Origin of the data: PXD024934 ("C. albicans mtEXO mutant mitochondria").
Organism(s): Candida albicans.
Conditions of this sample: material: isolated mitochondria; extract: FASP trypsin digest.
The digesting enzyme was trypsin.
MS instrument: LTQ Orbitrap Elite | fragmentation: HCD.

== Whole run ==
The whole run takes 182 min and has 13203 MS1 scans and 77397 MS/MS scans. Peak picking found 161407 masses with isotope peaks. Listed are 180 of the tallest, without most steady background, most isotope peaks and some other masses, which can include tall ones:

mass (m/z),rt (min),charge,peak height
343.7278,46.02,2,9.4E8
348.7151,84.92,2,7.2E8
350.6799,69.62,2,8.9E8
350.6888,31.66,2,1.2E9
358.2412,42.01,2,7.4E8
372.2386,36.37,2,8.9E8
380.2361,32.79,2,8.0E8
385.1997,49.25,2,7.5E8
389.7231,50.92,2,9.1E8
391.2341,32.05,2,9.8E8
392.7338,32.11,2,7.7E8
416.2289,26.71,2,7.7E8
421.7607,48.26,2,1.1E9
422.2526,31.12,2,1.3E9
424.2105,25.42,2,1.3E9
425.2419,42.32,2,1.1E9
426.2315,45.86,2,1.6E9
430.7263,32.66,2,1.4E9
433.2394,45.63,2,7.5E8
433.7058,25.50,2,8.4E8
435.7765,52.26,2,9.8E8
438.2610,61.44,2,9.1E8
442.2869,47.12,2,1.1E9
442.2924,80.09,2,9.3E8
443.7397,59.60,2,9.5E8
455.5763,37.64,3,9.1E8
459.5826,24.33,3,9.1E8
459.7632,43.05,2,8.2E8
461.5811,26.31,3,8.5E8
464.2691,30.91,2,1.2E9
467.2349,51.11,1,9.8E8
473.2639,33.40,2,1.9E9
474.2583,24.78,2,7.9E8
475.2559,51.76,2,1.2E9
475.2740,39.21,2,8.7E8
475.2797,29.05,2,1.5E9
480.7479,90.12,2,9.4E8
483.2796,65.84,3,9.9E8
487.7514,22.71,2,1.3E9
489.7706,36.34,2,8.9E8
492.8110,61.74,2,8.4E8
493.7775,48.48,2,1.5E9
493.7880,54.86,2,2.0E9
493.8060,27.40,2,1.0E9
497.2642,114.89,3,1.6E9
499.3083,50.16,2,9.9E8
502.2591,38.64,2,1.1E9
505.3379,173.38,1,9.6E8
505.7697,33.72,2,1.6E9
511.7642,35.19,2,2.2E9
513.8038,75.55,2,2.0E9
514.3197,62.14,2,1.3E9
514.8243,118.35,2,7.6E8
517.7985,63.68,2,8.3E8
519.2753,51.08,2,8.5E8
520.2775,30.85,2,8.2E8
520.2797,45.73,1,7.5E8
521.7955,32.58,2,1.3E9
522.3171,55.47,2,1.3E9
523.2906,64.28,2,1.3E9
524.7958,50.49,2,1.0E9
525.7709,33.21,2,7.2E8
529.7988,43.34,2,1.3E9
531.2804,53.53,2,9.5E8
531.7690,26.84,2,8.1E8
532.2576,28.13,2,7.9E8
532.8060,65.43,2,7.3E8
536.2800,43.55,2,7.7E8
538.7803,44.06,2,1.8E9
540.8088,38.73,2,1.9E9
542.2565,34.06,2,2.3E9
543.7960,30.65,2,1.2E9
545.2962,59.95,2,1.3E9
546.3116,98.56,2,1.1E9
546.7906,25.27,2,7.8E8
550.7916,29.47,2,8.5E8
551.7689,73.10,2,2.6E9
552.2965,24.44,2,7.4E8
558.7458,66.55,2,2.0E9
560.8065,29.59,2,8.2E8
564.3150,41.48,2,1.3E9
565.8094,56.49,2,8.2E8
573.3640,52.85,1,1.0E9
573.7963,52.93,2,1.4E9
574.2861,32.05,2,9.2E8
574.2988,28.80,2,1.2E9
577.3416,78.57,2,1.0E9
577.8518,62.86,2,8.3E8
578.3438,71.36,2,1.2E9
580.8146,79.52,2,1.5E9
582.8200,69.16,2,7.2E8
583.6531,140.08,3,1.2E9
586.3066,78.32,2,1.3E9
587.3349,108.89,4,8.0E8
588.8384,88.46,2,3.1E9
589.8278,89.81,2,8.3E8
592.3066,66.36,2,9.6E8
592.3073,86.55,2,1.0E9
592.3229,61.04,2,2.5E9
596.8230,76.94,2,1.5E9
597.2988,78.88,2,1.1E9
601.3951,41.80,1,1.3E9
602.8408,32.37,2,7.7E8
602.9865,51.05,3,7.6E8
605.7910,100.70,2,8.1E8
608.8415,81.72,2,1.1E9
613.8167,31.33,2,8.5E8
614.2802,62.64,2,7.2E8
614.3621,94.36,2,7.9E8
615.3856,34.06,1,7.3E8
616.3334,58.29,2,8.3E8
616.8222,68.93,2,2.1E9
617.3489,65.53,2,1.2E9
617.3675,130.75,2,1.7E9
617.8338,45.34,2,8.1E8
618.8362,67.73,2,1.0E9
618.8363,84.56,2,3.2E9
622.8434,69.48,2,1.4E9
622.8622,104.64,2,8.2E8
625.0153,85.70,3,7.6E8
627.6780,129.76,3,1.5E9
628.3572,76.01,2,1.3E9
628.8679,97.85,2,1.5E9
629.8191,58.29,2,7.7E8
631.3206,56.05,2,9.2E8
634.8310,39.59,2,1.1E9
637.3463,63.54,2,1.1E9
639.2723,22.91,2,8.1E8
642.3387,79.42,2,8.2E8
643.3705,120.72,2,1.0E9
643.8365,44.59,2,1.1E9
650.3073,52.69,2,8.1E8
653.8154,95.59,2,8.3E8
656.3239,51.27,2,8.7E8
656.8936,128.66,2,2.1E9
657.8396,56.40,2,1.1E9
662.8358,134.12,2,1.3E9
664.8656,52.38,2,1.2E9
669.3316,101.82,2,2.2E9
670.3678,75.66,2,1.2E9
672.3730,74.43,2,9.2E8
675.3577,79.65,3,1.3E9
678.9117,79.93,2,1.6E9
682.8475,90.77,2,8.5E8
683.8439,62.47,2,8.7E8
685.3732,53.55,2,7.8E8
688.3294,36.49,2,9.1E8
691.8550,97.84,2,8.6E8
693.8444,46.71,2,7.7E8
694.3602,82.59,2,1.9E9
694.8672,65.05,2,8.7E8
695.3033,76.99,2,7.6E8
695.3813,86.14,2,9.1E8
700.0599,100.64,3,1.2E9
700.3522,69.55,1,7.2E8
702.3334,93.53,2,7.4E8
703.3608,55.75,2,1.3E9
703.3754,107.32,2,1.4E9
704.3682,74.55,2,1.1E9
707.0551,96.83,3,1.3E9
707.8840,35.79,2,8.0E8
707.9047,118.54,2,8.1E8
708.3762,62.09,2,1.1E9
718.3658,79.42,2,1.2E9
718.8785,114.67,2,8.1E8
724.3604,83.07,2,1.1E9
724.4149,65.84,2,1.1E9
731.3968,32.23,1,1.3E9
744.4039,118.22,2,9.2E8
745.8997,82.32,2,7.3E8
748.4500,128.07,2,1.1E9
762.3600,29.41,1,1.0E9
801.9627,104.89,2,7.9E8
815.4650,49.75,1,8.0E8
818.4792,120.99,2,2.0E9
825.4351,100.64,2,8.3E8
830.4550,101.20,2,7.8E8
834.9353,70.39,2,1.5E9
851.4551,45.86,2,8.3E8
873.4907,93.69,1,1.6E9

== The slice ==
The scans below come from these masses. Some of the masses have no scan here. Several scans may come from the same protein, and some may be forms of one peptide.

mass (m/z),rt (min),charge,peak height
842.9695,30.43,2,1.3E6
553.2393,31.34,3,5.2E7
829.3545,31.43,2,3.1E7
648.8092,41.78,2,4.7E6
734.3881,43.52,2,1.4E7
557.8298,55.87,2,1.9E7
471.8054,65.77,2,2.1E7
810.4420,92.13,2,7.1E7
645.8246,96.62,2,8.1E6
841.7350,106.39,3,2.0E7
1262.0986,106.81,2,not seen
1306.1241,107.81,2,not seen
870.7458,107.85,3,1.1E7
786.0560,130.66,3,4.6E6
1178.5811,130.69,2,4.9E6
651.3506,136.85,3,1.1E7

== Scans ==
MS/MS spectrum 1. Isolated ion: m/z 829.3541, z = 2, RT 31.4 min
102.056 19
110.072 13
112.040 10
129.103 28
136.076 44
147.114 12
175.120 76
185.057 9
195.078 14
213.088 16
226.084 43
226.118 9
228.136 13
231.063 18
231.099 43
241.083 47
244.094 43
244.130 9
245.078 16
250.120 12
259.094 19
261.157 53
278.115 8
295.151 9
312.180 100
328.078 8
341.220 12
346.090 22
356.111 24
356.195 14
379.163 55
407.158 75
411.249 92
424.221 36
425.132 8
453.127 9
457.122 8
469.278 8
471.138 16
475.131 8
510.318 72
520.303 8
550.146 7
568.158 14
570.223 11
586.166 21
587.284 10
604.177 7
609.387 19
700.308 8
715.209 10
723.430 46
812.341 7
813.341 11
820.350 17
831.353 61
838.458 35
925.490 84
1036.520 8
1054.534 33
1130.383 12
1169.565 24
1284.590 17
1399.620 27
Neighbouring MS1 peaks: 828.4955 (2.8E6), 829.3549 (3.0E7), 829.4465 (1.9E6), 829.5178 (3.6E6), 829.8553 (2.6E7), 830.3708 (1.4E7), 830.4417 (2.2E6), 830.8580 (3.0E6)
Possible peptides:
#1 EEDDDESDNVVVHR | secure
What each peak is: 175.120 -> y1+, 312.180 -> y2+, 411.249 -> y3+, 510.318 -> y4+, 609.387 -> y5+, 723.430 -> y6+, 838.458 -> y7+, 925.490 -> y8+, 1054.534 -> y9+, 1169.565 -> y10+, 1284.590 -> y11+, 1399.620 -> y12+, 700.308 -> y12++, 259.094 -> b2+, 604.177 -> b5+, 295.151 -> y2-NH3+, 1036.520 -> y9-H2O+, 241.083 -> b2-H2O+, 356.111 -> b3-H2O+, 471.138 -> b4-H2O+, 586.166 -> b5-H2O+, 715.209 -> b6-H2O+, 1130.383 -> b10-H2O+, 102.056 -> a1+, 231.099 -> a2+, 820.350 -> precursor-H2O++, 231.063 -> DD internal, 245.078 -> ED internal, 346.090 -> DDD internal, 475.131 -> EDDD internal, 110.072 -> imm. H

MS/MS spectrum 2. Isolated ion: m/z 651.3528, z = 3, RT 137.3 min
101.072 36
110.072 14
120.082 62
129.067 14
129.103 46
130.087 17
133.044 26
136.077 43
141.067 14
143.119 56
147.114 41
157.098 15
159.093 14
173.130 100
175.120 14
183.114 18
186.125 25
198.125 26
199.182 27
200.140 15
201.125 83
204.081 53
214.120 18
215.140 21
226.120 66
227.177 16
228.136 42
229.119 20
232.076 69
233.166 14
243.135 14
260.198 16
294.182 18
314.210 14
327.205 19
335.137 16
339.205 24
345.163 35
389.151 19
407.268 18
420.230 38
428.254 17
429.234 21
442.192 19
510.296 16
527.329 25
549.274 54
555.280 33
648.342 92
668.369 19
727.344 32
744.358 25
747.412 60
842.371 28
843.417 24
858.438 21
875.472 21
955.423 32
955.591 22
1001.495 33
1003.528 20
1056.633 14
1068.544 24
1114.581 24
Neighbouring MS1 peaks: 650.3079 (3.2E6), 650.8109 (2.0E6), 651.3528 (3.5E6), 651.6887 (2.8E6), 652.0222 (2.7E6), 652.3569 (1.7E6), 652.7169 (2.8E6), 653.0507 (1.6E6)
Possible peptides:
#1 GIPSGEAIILSAVNNFHGR | probable
What each peak is: 175.120 -> y1+, 744.358 -> y6+, 1001.495 -> y9+, 1114.581 -> y10+, 143.119 -> a2+, 110.072 -> imm. H, 120.082 -> imm. F

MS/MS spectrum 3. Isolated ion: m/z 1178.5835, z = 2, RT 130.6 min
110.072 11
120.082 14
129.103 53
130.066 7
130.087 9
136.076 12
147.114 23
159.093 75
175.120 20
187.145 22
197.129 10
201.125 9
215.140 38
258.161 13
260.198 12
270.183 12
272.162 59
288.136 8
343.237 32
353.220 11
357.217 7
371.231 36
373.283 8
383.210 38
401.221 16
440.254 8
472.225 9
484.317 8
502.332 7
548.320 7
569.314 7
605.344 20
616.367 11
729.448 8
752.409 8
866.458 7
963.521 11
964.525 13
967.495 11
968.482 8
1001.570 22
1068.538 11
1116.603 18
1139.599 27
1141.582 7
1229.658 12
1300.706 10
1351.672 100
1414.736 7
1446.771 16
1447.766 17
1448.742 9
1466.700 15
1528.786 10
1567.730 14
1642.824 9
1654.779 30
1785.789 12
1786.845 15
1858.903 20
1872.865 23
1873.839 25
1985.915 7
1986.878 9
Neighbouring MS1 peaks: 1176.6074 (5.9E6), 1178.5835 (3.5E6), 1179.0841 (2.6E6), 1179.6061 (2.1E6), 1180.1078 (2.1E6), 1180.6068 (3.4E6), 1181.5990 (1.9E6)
Possible peptides:
#1 TLGVISMSTDPDATTNFGPYLR | secure
What each peak is: 175.120 -> y1+, 548.320 -> y4+, 605.344 -> y5+, 752.409 -> y6+, 866.458 -> y7+, 1139.599 -> y10+, 1351.672 -> y12+, 1466.700 -> y13+, 1654.779 -> y15+, 1872.865 -> y17+, 215.140 -> b2+, 272.162 -> b3+, 371.231 -> b4+, 484.317 -> b5+, 197.129 -> b2-H2O+, 353.220 -> b4-H2O+, 187.145 -> a2+, 343.237 -> a4+, 201.125 -> IS internal, 270.183 -> LGV internal, 357.217 -> GVIS internal, 120.082 -> imm. F, 136.076 -> imm. Y

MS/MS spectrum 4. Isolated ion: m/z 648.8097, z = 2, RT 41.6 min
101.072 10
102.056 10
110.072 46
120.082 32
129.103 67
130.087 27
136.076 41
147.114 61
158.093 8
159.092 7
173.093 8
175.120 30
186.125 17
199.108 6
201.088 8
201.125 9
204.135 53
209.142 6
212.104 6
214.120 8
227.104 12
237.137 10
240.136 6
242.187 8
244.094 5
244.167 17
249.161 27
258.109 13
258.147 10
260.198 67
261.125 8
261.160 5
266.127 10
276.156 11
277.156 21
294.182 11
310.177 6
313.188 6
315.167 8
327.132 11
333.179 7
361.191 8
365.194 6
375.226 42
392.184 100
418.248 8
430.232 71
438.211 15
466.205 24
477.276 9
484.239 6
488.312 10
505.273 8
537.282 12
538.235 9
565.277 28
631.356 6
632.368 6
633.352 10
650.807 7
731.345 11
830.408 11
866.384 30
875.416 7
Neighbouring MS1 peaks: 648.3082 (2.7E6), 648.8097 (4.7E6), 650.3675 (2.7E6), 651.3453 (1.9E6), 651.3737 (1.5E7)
Possible peptides:
#1 AEGAHVWDPEGK at M+1 | secure
What each peak is: 147.114 -> y1+, 204.135 -> y2+, 333.179 -> y3+, 430.232 -> y4+, 731.345 -> y6+, 830.408 -> y7+, 484.239 -> y8++, 201.088 -> b2+, 258.109 -> b3+, 466.205 -> b5+, 565.277 -> b6+, 866.384 -> b8+, 129.103 -> y1-H2O+, 130.087 -> y1-NH3+, 186.125 -> y2-H2O+, 315.167 -> y3-H2O+, 173.093 -> a2+, 438.211 -> a5+, 537.282 -> a6+, 266.127 -> GAH internal, 365.194 -> GAHV internal, 102.056 -> imm. E, 110.072 -> imm. H, 159.092 -> imm. W

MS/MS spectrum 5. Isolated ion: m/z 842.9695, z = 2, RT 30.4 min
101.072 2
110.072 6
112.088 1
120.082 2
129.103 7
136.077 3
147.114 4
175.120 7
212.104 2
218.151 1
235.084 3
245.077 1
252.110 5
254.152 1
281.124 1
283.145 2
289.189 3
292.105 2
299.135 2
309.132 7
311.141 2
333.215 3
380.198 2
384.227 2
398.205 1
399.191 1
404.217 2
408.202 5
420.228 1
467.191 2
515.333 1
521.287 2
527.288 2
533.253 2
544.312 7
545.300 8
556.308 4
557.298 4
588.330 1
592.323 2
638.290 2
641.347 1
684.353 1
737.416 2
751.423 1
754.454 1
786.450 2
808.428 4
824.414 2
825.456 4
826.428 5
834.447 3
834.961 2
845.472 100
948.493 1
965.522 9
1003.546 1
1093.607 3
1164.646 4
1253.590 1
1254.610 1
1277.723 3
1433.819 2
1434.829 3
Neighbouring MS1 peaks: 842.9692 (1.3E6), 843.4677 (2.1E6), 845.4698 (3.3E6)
Possible peptides:
#1 NHGVLAKPTHDNIIR | secure
What each peak is: 175.120 -> y1+, 515.333 -> y4+, 965.522 -> y8+, 1093.607 -> y9+, 1164.646 -> y10+, 1277.723 -> y11+, 1433.819 -> y13+, 252.110 -> b2+, 309.132 -> b3+, 408.202 -> b4+, 521.287 -> b5+, 592.323 -> b6+, 948.493 -> y8-NH3+, 235.084 -> b2-NH3+, 292.105 -> b3-NH3+, 834.447 -> precursor-NH3++, 110.072 -> imm. H, 112.088 -> imm. R-NH3, 1434.829 -> y13+ iso1

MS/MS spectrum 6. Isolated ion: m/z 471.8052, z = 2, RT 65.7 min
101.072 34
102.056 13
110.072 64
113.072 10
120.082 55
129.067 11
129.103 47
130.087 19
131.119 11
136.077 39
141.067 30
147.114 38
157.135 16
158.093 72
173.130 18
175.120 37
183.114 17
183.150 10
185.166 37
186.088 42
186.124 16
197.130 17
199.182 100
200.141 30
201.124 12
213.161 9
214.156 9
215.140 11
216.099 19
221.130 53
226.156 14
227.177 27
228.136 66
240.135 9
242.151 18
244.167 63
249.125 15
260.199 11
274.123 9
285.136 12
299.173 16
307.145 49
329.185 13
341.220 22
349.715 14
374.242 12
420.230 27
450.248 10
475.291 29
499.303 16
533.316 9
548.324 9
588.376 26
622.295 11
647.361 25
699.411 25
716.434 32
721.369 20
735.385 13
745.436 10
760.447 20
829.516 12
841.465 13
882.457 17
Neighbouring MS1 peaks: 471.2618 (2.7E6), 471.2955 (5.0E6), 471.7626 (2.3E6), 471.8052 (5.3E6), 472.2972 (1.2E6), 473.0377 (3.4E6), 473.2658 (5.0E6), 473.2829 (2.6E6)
Possible peptides:
#1 LIQLQSLK | secure
What each peak is: 147.114 -> y1+, 260.199 -> y2+, 475.291 -> y4+, 588.376 -> y5+, 716.434 -> y6+, 829.516 -> y7+, 227.177 -> b2+, 129.103 -> y1-H2O+, 130.087 -> y1-NH3+, 699.411 -> y6-NH3+, 349.715 -> y6-H2O++, 199.182 -> a2+, 329.185 -> LQS internal, 101.072 -> imm. Q

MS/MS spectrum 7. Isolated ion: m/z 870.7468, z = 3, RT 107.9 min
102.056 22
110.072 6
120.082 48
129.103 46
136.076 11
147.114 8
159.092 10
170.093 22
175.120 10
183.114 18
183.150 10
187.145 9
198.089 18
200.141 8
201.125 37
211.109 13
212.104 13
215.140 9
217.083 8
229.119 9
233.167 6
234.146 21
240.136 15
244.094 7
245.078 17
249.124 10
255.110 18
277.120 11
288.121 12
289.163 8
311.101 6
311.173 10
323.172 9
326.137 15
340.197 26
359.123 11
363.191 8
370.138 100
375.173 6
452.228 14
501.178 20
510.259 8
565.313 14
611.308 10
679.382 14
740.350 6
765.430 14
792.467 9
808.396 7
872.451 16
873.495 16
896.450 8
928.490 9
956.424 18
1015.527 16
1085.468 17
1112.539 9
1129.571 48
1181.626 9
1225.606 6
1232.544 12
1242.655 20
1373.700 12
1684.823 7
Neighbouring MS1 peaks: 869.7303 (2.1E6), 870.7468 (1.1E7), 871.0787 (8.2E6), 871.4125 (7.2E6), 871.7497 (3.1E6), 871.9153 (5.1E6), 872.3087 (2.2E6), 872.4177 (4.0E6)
Possible peptides:
#1 EVDENPNKPIELFESEETFEKS | probable
What each peak is: 234.146 -> y2+, 363.191 -> y3+, 510.259 -> y4+, 611.308 -> y5+, 740.350 -> y6+, 956.424 -> y8+, 1085.468 -> y9+, 1232.544 -> y10+, 1684.823 -> y14+, 229.119 -> b2+, 211.109 -> b2-H2O+, 326.137 -> b3-H2O+, 102.056 -> a1+, 201.125 -> a2+, 340.197 -> PNK internal, 359.123 -> DEN internal, 679.382 -> PNKPIE internal, 120.082 -> imm. F

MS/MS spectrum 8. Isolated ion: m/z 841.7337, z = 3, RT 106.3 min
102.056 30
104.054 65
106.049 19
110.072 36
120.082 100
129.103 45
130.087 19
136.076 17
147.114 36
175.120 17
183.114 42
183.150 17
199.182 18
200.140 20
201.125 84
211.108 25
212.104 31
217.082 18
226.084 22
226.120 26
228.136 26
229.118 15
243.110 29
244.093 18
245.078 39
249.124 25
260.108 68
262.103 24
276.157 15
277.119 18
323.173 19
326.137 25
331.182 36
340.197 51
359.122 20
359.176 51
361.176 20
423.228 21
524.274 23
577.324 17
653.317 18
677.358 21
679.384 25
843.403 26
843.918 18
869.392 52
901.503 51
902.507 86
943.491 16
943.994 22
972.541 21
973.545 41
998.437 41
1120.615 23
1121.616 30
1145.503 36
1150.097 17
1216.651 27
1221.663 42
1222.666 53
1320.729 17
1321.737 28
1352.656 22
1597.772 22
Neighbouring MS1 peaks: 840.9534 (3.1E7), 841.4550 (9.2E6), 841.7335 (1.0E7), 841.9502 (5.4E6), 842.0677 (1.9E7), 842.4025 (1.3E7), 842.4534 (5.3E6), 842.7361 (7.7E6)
Relative to scan 7, the neutral mass is about 87.04 Da lighter. Shared peaks include that scan's b2+. Shifted by that mass: scan 7's y3+ to 276.157 (y2+ here), y4+ to 423.228 (y3+ here), y5+ to 524.274 (y4+ here), y6+ to 653.317 (y5+ here), y8+ to 869.392 (y7+ here).
Possible peptides:
#1 EVDENPNKPIELFESEETFEK | secure
What each peak is: 147.114 -> y1+, 276.157 -> y2+, 423.228 -> y3+, 524.274 -> y4+, 653.317 -> y5+, 869.392 -> y7+, 998.437 -> y8+, 1145.503 -> y9+, 1597.772 -> y13+, 229.118 -> b2+, 129.103 -> y1-H2O+, 130.087 -> y1-NH3+, 211.108 -> b2-H2O+, 326.137 -> b3-H2O+, 102.056 -> a1+, 201.125 -> a2+, 340.197 -> PNK internal, 359.122 -> DEN internal, 679.384 -> PNKPIE internal, 120.082 -> imm. F

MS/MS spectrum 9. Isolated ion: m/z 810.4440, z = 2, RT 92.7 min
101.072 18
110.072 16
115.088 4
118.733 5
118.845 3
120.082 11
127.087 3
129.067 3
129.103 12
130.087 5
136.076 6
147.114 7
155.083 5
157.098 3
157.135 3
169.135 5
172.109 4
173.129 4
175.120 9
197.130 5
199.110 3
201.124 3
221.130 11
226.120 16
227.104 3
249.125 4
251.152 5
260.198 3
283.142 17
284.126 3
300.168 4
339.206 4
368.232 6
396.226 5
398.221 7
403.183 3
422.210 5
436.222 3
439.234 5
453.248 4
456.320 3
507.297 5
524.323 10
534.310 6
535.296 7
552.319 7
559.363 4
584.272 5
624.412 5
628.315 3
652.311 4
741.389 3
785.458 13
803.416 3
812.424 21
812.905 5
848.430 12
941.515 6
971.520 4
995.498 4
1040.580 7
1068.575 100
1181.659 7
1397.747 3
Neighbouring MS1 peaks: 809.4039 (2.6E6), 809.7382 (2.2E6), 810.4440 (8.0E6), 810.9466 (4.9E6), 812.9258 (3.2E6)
Possible peptides:
#1 GVGPQIPGEPEGTLLR | probable
What each peak is: 175.120 -> y1+, 559.363 -> y5+, 785.458 -> y7+, 971.520 -> y9+, 1068.575 -> y10+, 1181.659 -> y11+, 157.098 -> b2+, 439.234 -> b5+, 552.319 -> b6+, 422.210 -> b5-NH3+, 534.310 -> b6-H2O+, 535.296 -> b6-NH3+, 129.103 -> a2+, 524.323 -> a6+, 283.142 -> GPQ internal, 284.126 -> PGE internal, 339.206 -> PQI internal, 396.226 -> GPQI internal, 101.072 -> imm. Q

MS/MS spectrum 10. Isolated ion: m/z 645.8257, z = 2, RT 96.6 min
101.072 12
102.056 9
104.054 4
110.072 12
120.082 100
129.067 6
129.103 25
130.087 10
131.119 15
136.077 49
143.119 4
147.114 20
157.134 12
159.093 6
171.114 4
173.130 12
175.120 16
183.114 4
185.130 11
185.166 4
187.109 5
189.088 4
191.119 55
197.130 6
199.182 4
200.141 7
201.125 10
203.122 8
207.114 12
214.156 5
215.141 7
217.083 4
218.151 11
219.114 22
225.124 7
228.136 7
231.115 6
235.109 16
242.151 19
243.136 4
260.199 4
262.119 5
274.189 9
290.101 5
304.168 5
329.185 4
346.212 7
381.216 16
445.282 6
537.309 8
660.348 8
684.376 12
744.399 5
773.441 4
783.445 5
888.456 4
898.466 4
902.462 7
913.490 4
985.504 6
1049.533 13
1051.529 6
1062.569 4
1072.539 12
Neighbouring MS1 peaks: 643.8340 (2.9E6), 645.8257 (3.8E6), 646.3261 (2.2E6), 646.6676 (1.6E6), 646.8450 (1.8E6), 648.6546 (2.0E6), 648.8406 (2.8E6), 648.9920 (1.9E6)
Possible peptides:
#1 AFSSDVFGVYAK | secure
What each peak is: 147.114 -> y1+, 218.151 -> y2+, 381.216 -> y3+, 537.309 -> y5+, 684.376 -> y6+, 783.445 -> y7+, 898.466 -> y8+, 985.504 -> y9+, 1072.539 -> y10+, 219.114 -> b2+, 129.103 -> y1-H2O+, 130.087 -> y1-NH3+, 200.141 -> y2-H2O+, 201.125 -> y2-NH3+, 191.119 -> a2+, 207.114 -> FS-CO internal, 235.109 -> FS internal, 290.101 -> SSD internal, 304.168 -> VFG internal, 120.082 -> imm. F, 136.077 -> imm. Y
Likely co-fragmented peptide: IQFGGDEVVQAK (2+, m/z 645.84): 242.151 -> b2+, 346.212 -> y3+, 445.282 -> y4+, 902.462 -> y9+, 1049.533 -> y10+

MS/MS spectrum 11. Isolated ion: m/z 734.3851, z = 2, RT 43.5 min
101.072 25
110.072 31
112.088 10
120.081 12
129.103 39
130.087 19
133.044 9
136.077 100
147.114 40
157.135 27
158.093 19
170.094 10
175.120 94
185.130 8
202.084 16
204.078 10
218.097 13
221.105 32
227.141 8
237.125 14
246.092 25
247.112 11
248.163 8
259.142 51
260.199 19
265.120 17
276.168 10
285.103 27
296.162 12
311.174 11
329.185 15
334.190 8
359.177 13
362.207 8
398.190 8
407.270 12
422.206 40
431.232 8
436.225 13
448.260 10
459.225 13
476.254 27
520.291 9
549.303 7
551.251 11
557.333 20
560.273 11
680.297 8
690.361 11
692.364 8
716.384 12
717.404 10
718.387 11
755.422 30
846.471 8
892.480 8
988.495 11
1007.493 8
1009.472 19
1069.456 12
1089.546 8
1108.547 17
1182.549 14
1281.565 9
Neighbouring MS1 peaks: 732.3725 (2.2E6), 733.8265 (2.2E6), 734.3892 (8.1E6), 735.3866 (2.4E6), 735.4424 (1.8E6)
Possible peptides:
#1 YTLTGQTHYVQR at M+1 | outside chance
What each peak is: 175.120 -> y1+, 988.495 -> y8+, 1089.546 -> y9+, 265.120 -> b2+, 158.093 -> y1-NH3+, 247.112 -> b2-H2O+, 237.125 -> a2+, 101.072 -> imm. Q, 110.072 -> imm. H, 112.088 -> imm. R-NH3, 136.077 -> imm. Y

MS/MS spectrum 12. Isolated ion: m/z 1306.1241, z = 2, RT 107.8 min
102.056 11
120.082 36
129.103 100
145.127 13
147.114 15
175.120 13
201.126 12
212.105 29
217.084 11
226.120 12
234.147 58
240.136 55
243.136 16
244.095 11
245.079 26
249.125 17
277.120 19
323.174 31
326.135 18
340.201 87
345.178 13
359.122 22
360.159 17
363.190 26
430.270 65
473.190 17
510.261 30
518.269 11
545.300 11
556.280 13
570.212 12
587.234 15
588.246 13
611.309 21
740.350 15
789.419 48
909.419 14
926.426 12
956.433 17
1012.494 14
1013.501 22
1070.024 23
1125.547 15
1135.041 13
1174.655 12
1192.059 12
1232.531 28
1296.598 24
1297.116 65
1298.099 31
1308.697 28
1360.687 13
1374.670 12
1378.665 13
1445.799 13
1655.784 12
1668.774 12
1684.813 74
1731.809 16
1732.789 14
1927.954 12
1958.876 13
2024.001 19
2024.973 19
Possible peptides:
#1 EVDENPNKPIELFESEETFEKS at M+1 | probable
What each peak is: 234.147 -> y2+, 363.190 -> y3+, 510.261 -> y4+, 611.309 -> y5+, 740.350 -> y6+, 956.433 -> y8+, 1232.531 -> y10+, 1684.813 -> y14+, 2024.001 -> y17+, 1012.494 -> y17++, 473.190 -> b4+, 587.234 -> b5+, 926.426 -> b8+, 345.178 -> y3-H2O+, 1125.547 -> y19-NH3++, 326.135 -> b3-H2O+, 570.212 -> b5-NH3+, 1360.687 -> b12-H2O+, 102.056 -> a1+, 201.126 -> a2+, 1296.598 -> precursor-H2O++, 1297.116 -> precursor-NH3++, 340.201 -> PNK internal, 359.122 -> DEN internal, 120.082 -> imm. F

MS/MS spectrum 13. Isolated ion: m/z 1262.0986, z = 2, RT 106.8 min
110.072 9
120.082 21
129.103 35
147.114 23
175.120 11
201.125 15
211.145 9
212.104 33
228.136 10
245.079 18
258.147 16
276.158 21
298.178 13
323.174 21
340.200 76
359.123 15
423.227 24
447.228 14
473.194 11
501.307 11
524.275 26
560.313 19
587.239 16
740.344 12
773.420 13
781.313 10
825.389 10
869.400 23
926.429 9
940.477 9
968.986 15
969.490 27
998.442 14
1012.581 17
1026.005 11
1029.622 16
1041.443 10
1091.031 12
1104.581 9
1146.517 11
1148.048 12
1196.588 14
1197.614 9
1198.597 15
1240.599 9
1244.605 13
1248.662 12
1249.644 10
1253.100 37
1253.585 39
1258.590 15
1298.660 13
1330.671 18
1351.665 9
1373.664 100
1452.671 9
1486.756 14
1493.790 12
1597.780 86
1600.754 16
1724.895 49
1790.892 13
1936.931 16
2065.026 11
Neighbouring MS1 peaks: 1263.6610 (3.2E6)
The same neutral mass as scan 8, at another charge and at about the same time. The peaks in common include scan 8's y1+, y2+, y3+, y4+, y7+, y8+ and y13+.
Possible peptides:
#1 EVDENPNKPIELFESEETFEK | secure
What each peak is: 147.114 -> y1+, 276.158 -> y2+, 423.227 -> y3+, 524.275 -> y4+, 869.400 -> y7+, 998.442 -> y8+, 1258.590 -> y10+, 1597.780 -> y13+, 968.986 -> y16++, 1026.005 -> y17++, 1148.048 -> y19++, 473.194 -> b4+, 587.239 -> b5+, 926.429 -> b8+, 129.103 -> y1-H2O+, 258.147 -> y2-H2O+, 1240.599 -> y10-H2O+, 781.313 -> b7-NH3+, 201.125 -> a2+, 1253.100 -> precursor-H2O++, 1253.585 -> precursor-NH3++, 340.200 -> PNK internal, 359.123 -> DEN internal, 120.082 -> imm. F, 969.490 -> y16++ iso1

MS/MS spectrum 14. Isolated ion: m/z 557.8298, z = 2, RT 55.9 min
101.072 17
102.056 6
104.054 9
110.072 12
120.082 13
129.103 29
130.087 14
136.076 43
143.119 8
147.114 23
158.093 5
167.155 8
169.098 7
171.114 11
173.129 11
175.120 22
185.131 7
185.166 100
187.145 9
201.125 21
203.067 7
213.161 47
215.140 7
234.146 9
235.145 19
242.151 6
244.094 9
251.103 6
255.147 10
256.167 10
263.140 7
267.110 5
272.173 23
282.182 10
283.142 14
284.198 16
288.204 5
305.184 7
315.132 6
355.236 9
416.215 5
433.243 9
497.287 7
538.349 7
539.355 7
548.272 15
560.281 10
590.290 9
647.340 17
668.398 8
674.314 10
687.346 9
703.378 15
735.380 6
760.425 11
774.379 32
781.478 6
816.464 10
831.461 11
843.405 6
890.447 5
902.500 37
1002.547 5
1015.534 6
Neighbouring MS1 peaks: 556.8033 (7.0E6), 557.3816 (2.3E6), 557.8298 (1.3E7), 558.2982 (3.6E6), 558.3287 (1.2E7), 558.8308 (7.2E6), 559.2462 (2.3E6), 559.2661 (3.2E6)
Possible peptides:
#1 IVAALVDQASK | secure
What each peak is: 147.114 -> y1+, 234.146 -> y2+, 305.184 -> y3+, 433.243 -> y4+, 548.272 -> y5+, 647.340 -> y6+, 760.425 -> y7+, 831.461 -> y8+, 902.500 -> y9+, 213.161 -> b2+, 284.198 -> b3+, 355.236 -> b4+, 129.103 -> y1-H2O+, 130.087 -> y1-NH3+, 416.215 -> y4-NH3+, 185.166 -> a2+, 242.151 -> VAA internal, 256.167 -> AAL internal, 315.132 -> DQA internal, 101.072 -> imm. Q

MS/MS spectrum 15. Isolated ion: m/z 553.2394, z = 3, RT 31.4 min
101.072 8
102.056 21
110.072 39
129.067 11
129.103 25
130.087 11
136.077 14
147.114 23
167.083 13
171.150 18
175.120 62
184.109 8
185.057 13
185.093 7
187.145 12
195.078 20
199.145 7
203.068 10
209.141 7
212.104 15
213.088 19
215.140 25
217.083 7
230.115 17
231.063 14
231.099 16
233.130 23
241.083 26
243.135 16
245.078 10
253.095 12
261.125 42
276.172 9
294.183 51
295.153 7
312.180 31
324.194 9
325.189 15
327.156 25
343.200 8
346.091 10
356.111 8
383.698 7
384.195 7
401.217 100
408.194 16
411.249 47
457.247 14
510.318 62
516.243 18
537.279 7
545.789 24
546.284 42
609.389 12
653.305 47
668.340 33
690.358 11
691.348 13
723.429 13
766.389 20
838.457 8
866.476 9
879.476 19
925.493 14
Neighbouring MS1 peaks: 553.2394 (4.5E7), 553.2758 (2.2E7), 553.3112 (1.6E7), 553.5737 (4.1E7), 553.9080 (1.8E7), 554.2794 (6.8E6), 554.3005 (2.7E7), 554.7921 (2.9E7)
The same neutral mass as scan 1, at another charge and at about the same time. Recurring here: that scan's y1+, y2+, y3+, y4+, y5+, y6+, y7+ and y8+.
Possible peptides:
#1 EEDDDESDNVVVHR | secure
What each peak is: 175.120 -> y1+, 312.180 -> y2+, 411.249 -> y3+, 510.318 -> y4+, 609.389 -> y5+, 723.429 -> y6+, 838.457 -> y7+, 925.493 -> y8+, 295.153 -> y2-NH3+, 241.083 -> b2-H2O+, 356.111 -> b3-H2O+, 102.056 -> a1+, 231.099 -> a2+, 346.091 -> DDD internal, 110.072 -> imm. H

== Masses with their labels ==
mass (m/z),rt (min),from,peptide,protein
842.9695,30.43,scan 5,NHGVLAKPTHDNIIR,CAR2
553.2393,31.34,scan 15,EEDDDESDNVVVHR,Uncharacterized protein (A0A1D8PJT6)
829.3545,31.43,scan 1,EEDDDESDNVVVHR,Uncharacterized protein (A0A1D8PJT6)
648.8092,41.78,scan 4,AEGAHVWDPEGK at M+1,CAR2
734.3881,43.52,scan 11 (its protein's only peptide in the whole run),YTLTGQTHYVQR at M+1 (only a guess),"CHO1, if the peptide is right (rests on one peptide)"
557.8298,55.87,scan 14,IVAALVDQASK,CAR2
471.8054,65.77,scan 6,LIQLQSLK,Uncharacterized protein (A0A1D8PGZ4)
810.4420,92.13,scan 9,GVGPQIPGEPEGTLLR,CAR2
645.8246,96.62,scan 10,AFSSDVFGVYAK,CAR2
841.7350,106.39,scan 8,EVDENPNKPIELFESEETFEK,Uncharacterized protein (A0A1D8PJT6)
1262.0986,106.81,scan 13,EVDENPNKPIELFESEETFEK,Uncharacterized protein (A0A1D8PJT6)
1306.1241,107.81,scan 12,EVDENPNKPIELFESEETFEKS at M+1,Uncharacterized protein (A0A1D8PJT6)
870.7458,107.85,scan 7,EVDENPNKPIELFESEETFEKS,Uncharacterized protein (A0A1D8PJT6)
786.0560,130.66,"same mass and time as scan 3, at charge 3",TLGVISMSTDPDATTNFGPYLR,CAR2
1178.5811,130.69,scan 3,TLGVISMSTDPDATTNFGPYLR,CAR2
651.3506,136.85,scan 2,GIPSGEAIILSAVNNFHGR,CAR2

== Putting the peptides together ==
- Scans 1, 7, 8, 12, 13 and 15: 3 peptides of Uncharacterized protein (CAALFM_C303920WA, A0A1D8PJT6). These scans cover residues 36-71 of its 71 residues.
- Scans 2, 3, 4, 5, 9, 10 and 14: 7 peptides of Ornithine aminotransferase (CAR2, A0A1D8PL14). These scans cover residues 36-47, 68-78, 85-96, 133-189 and 388-402 of its 436 residues.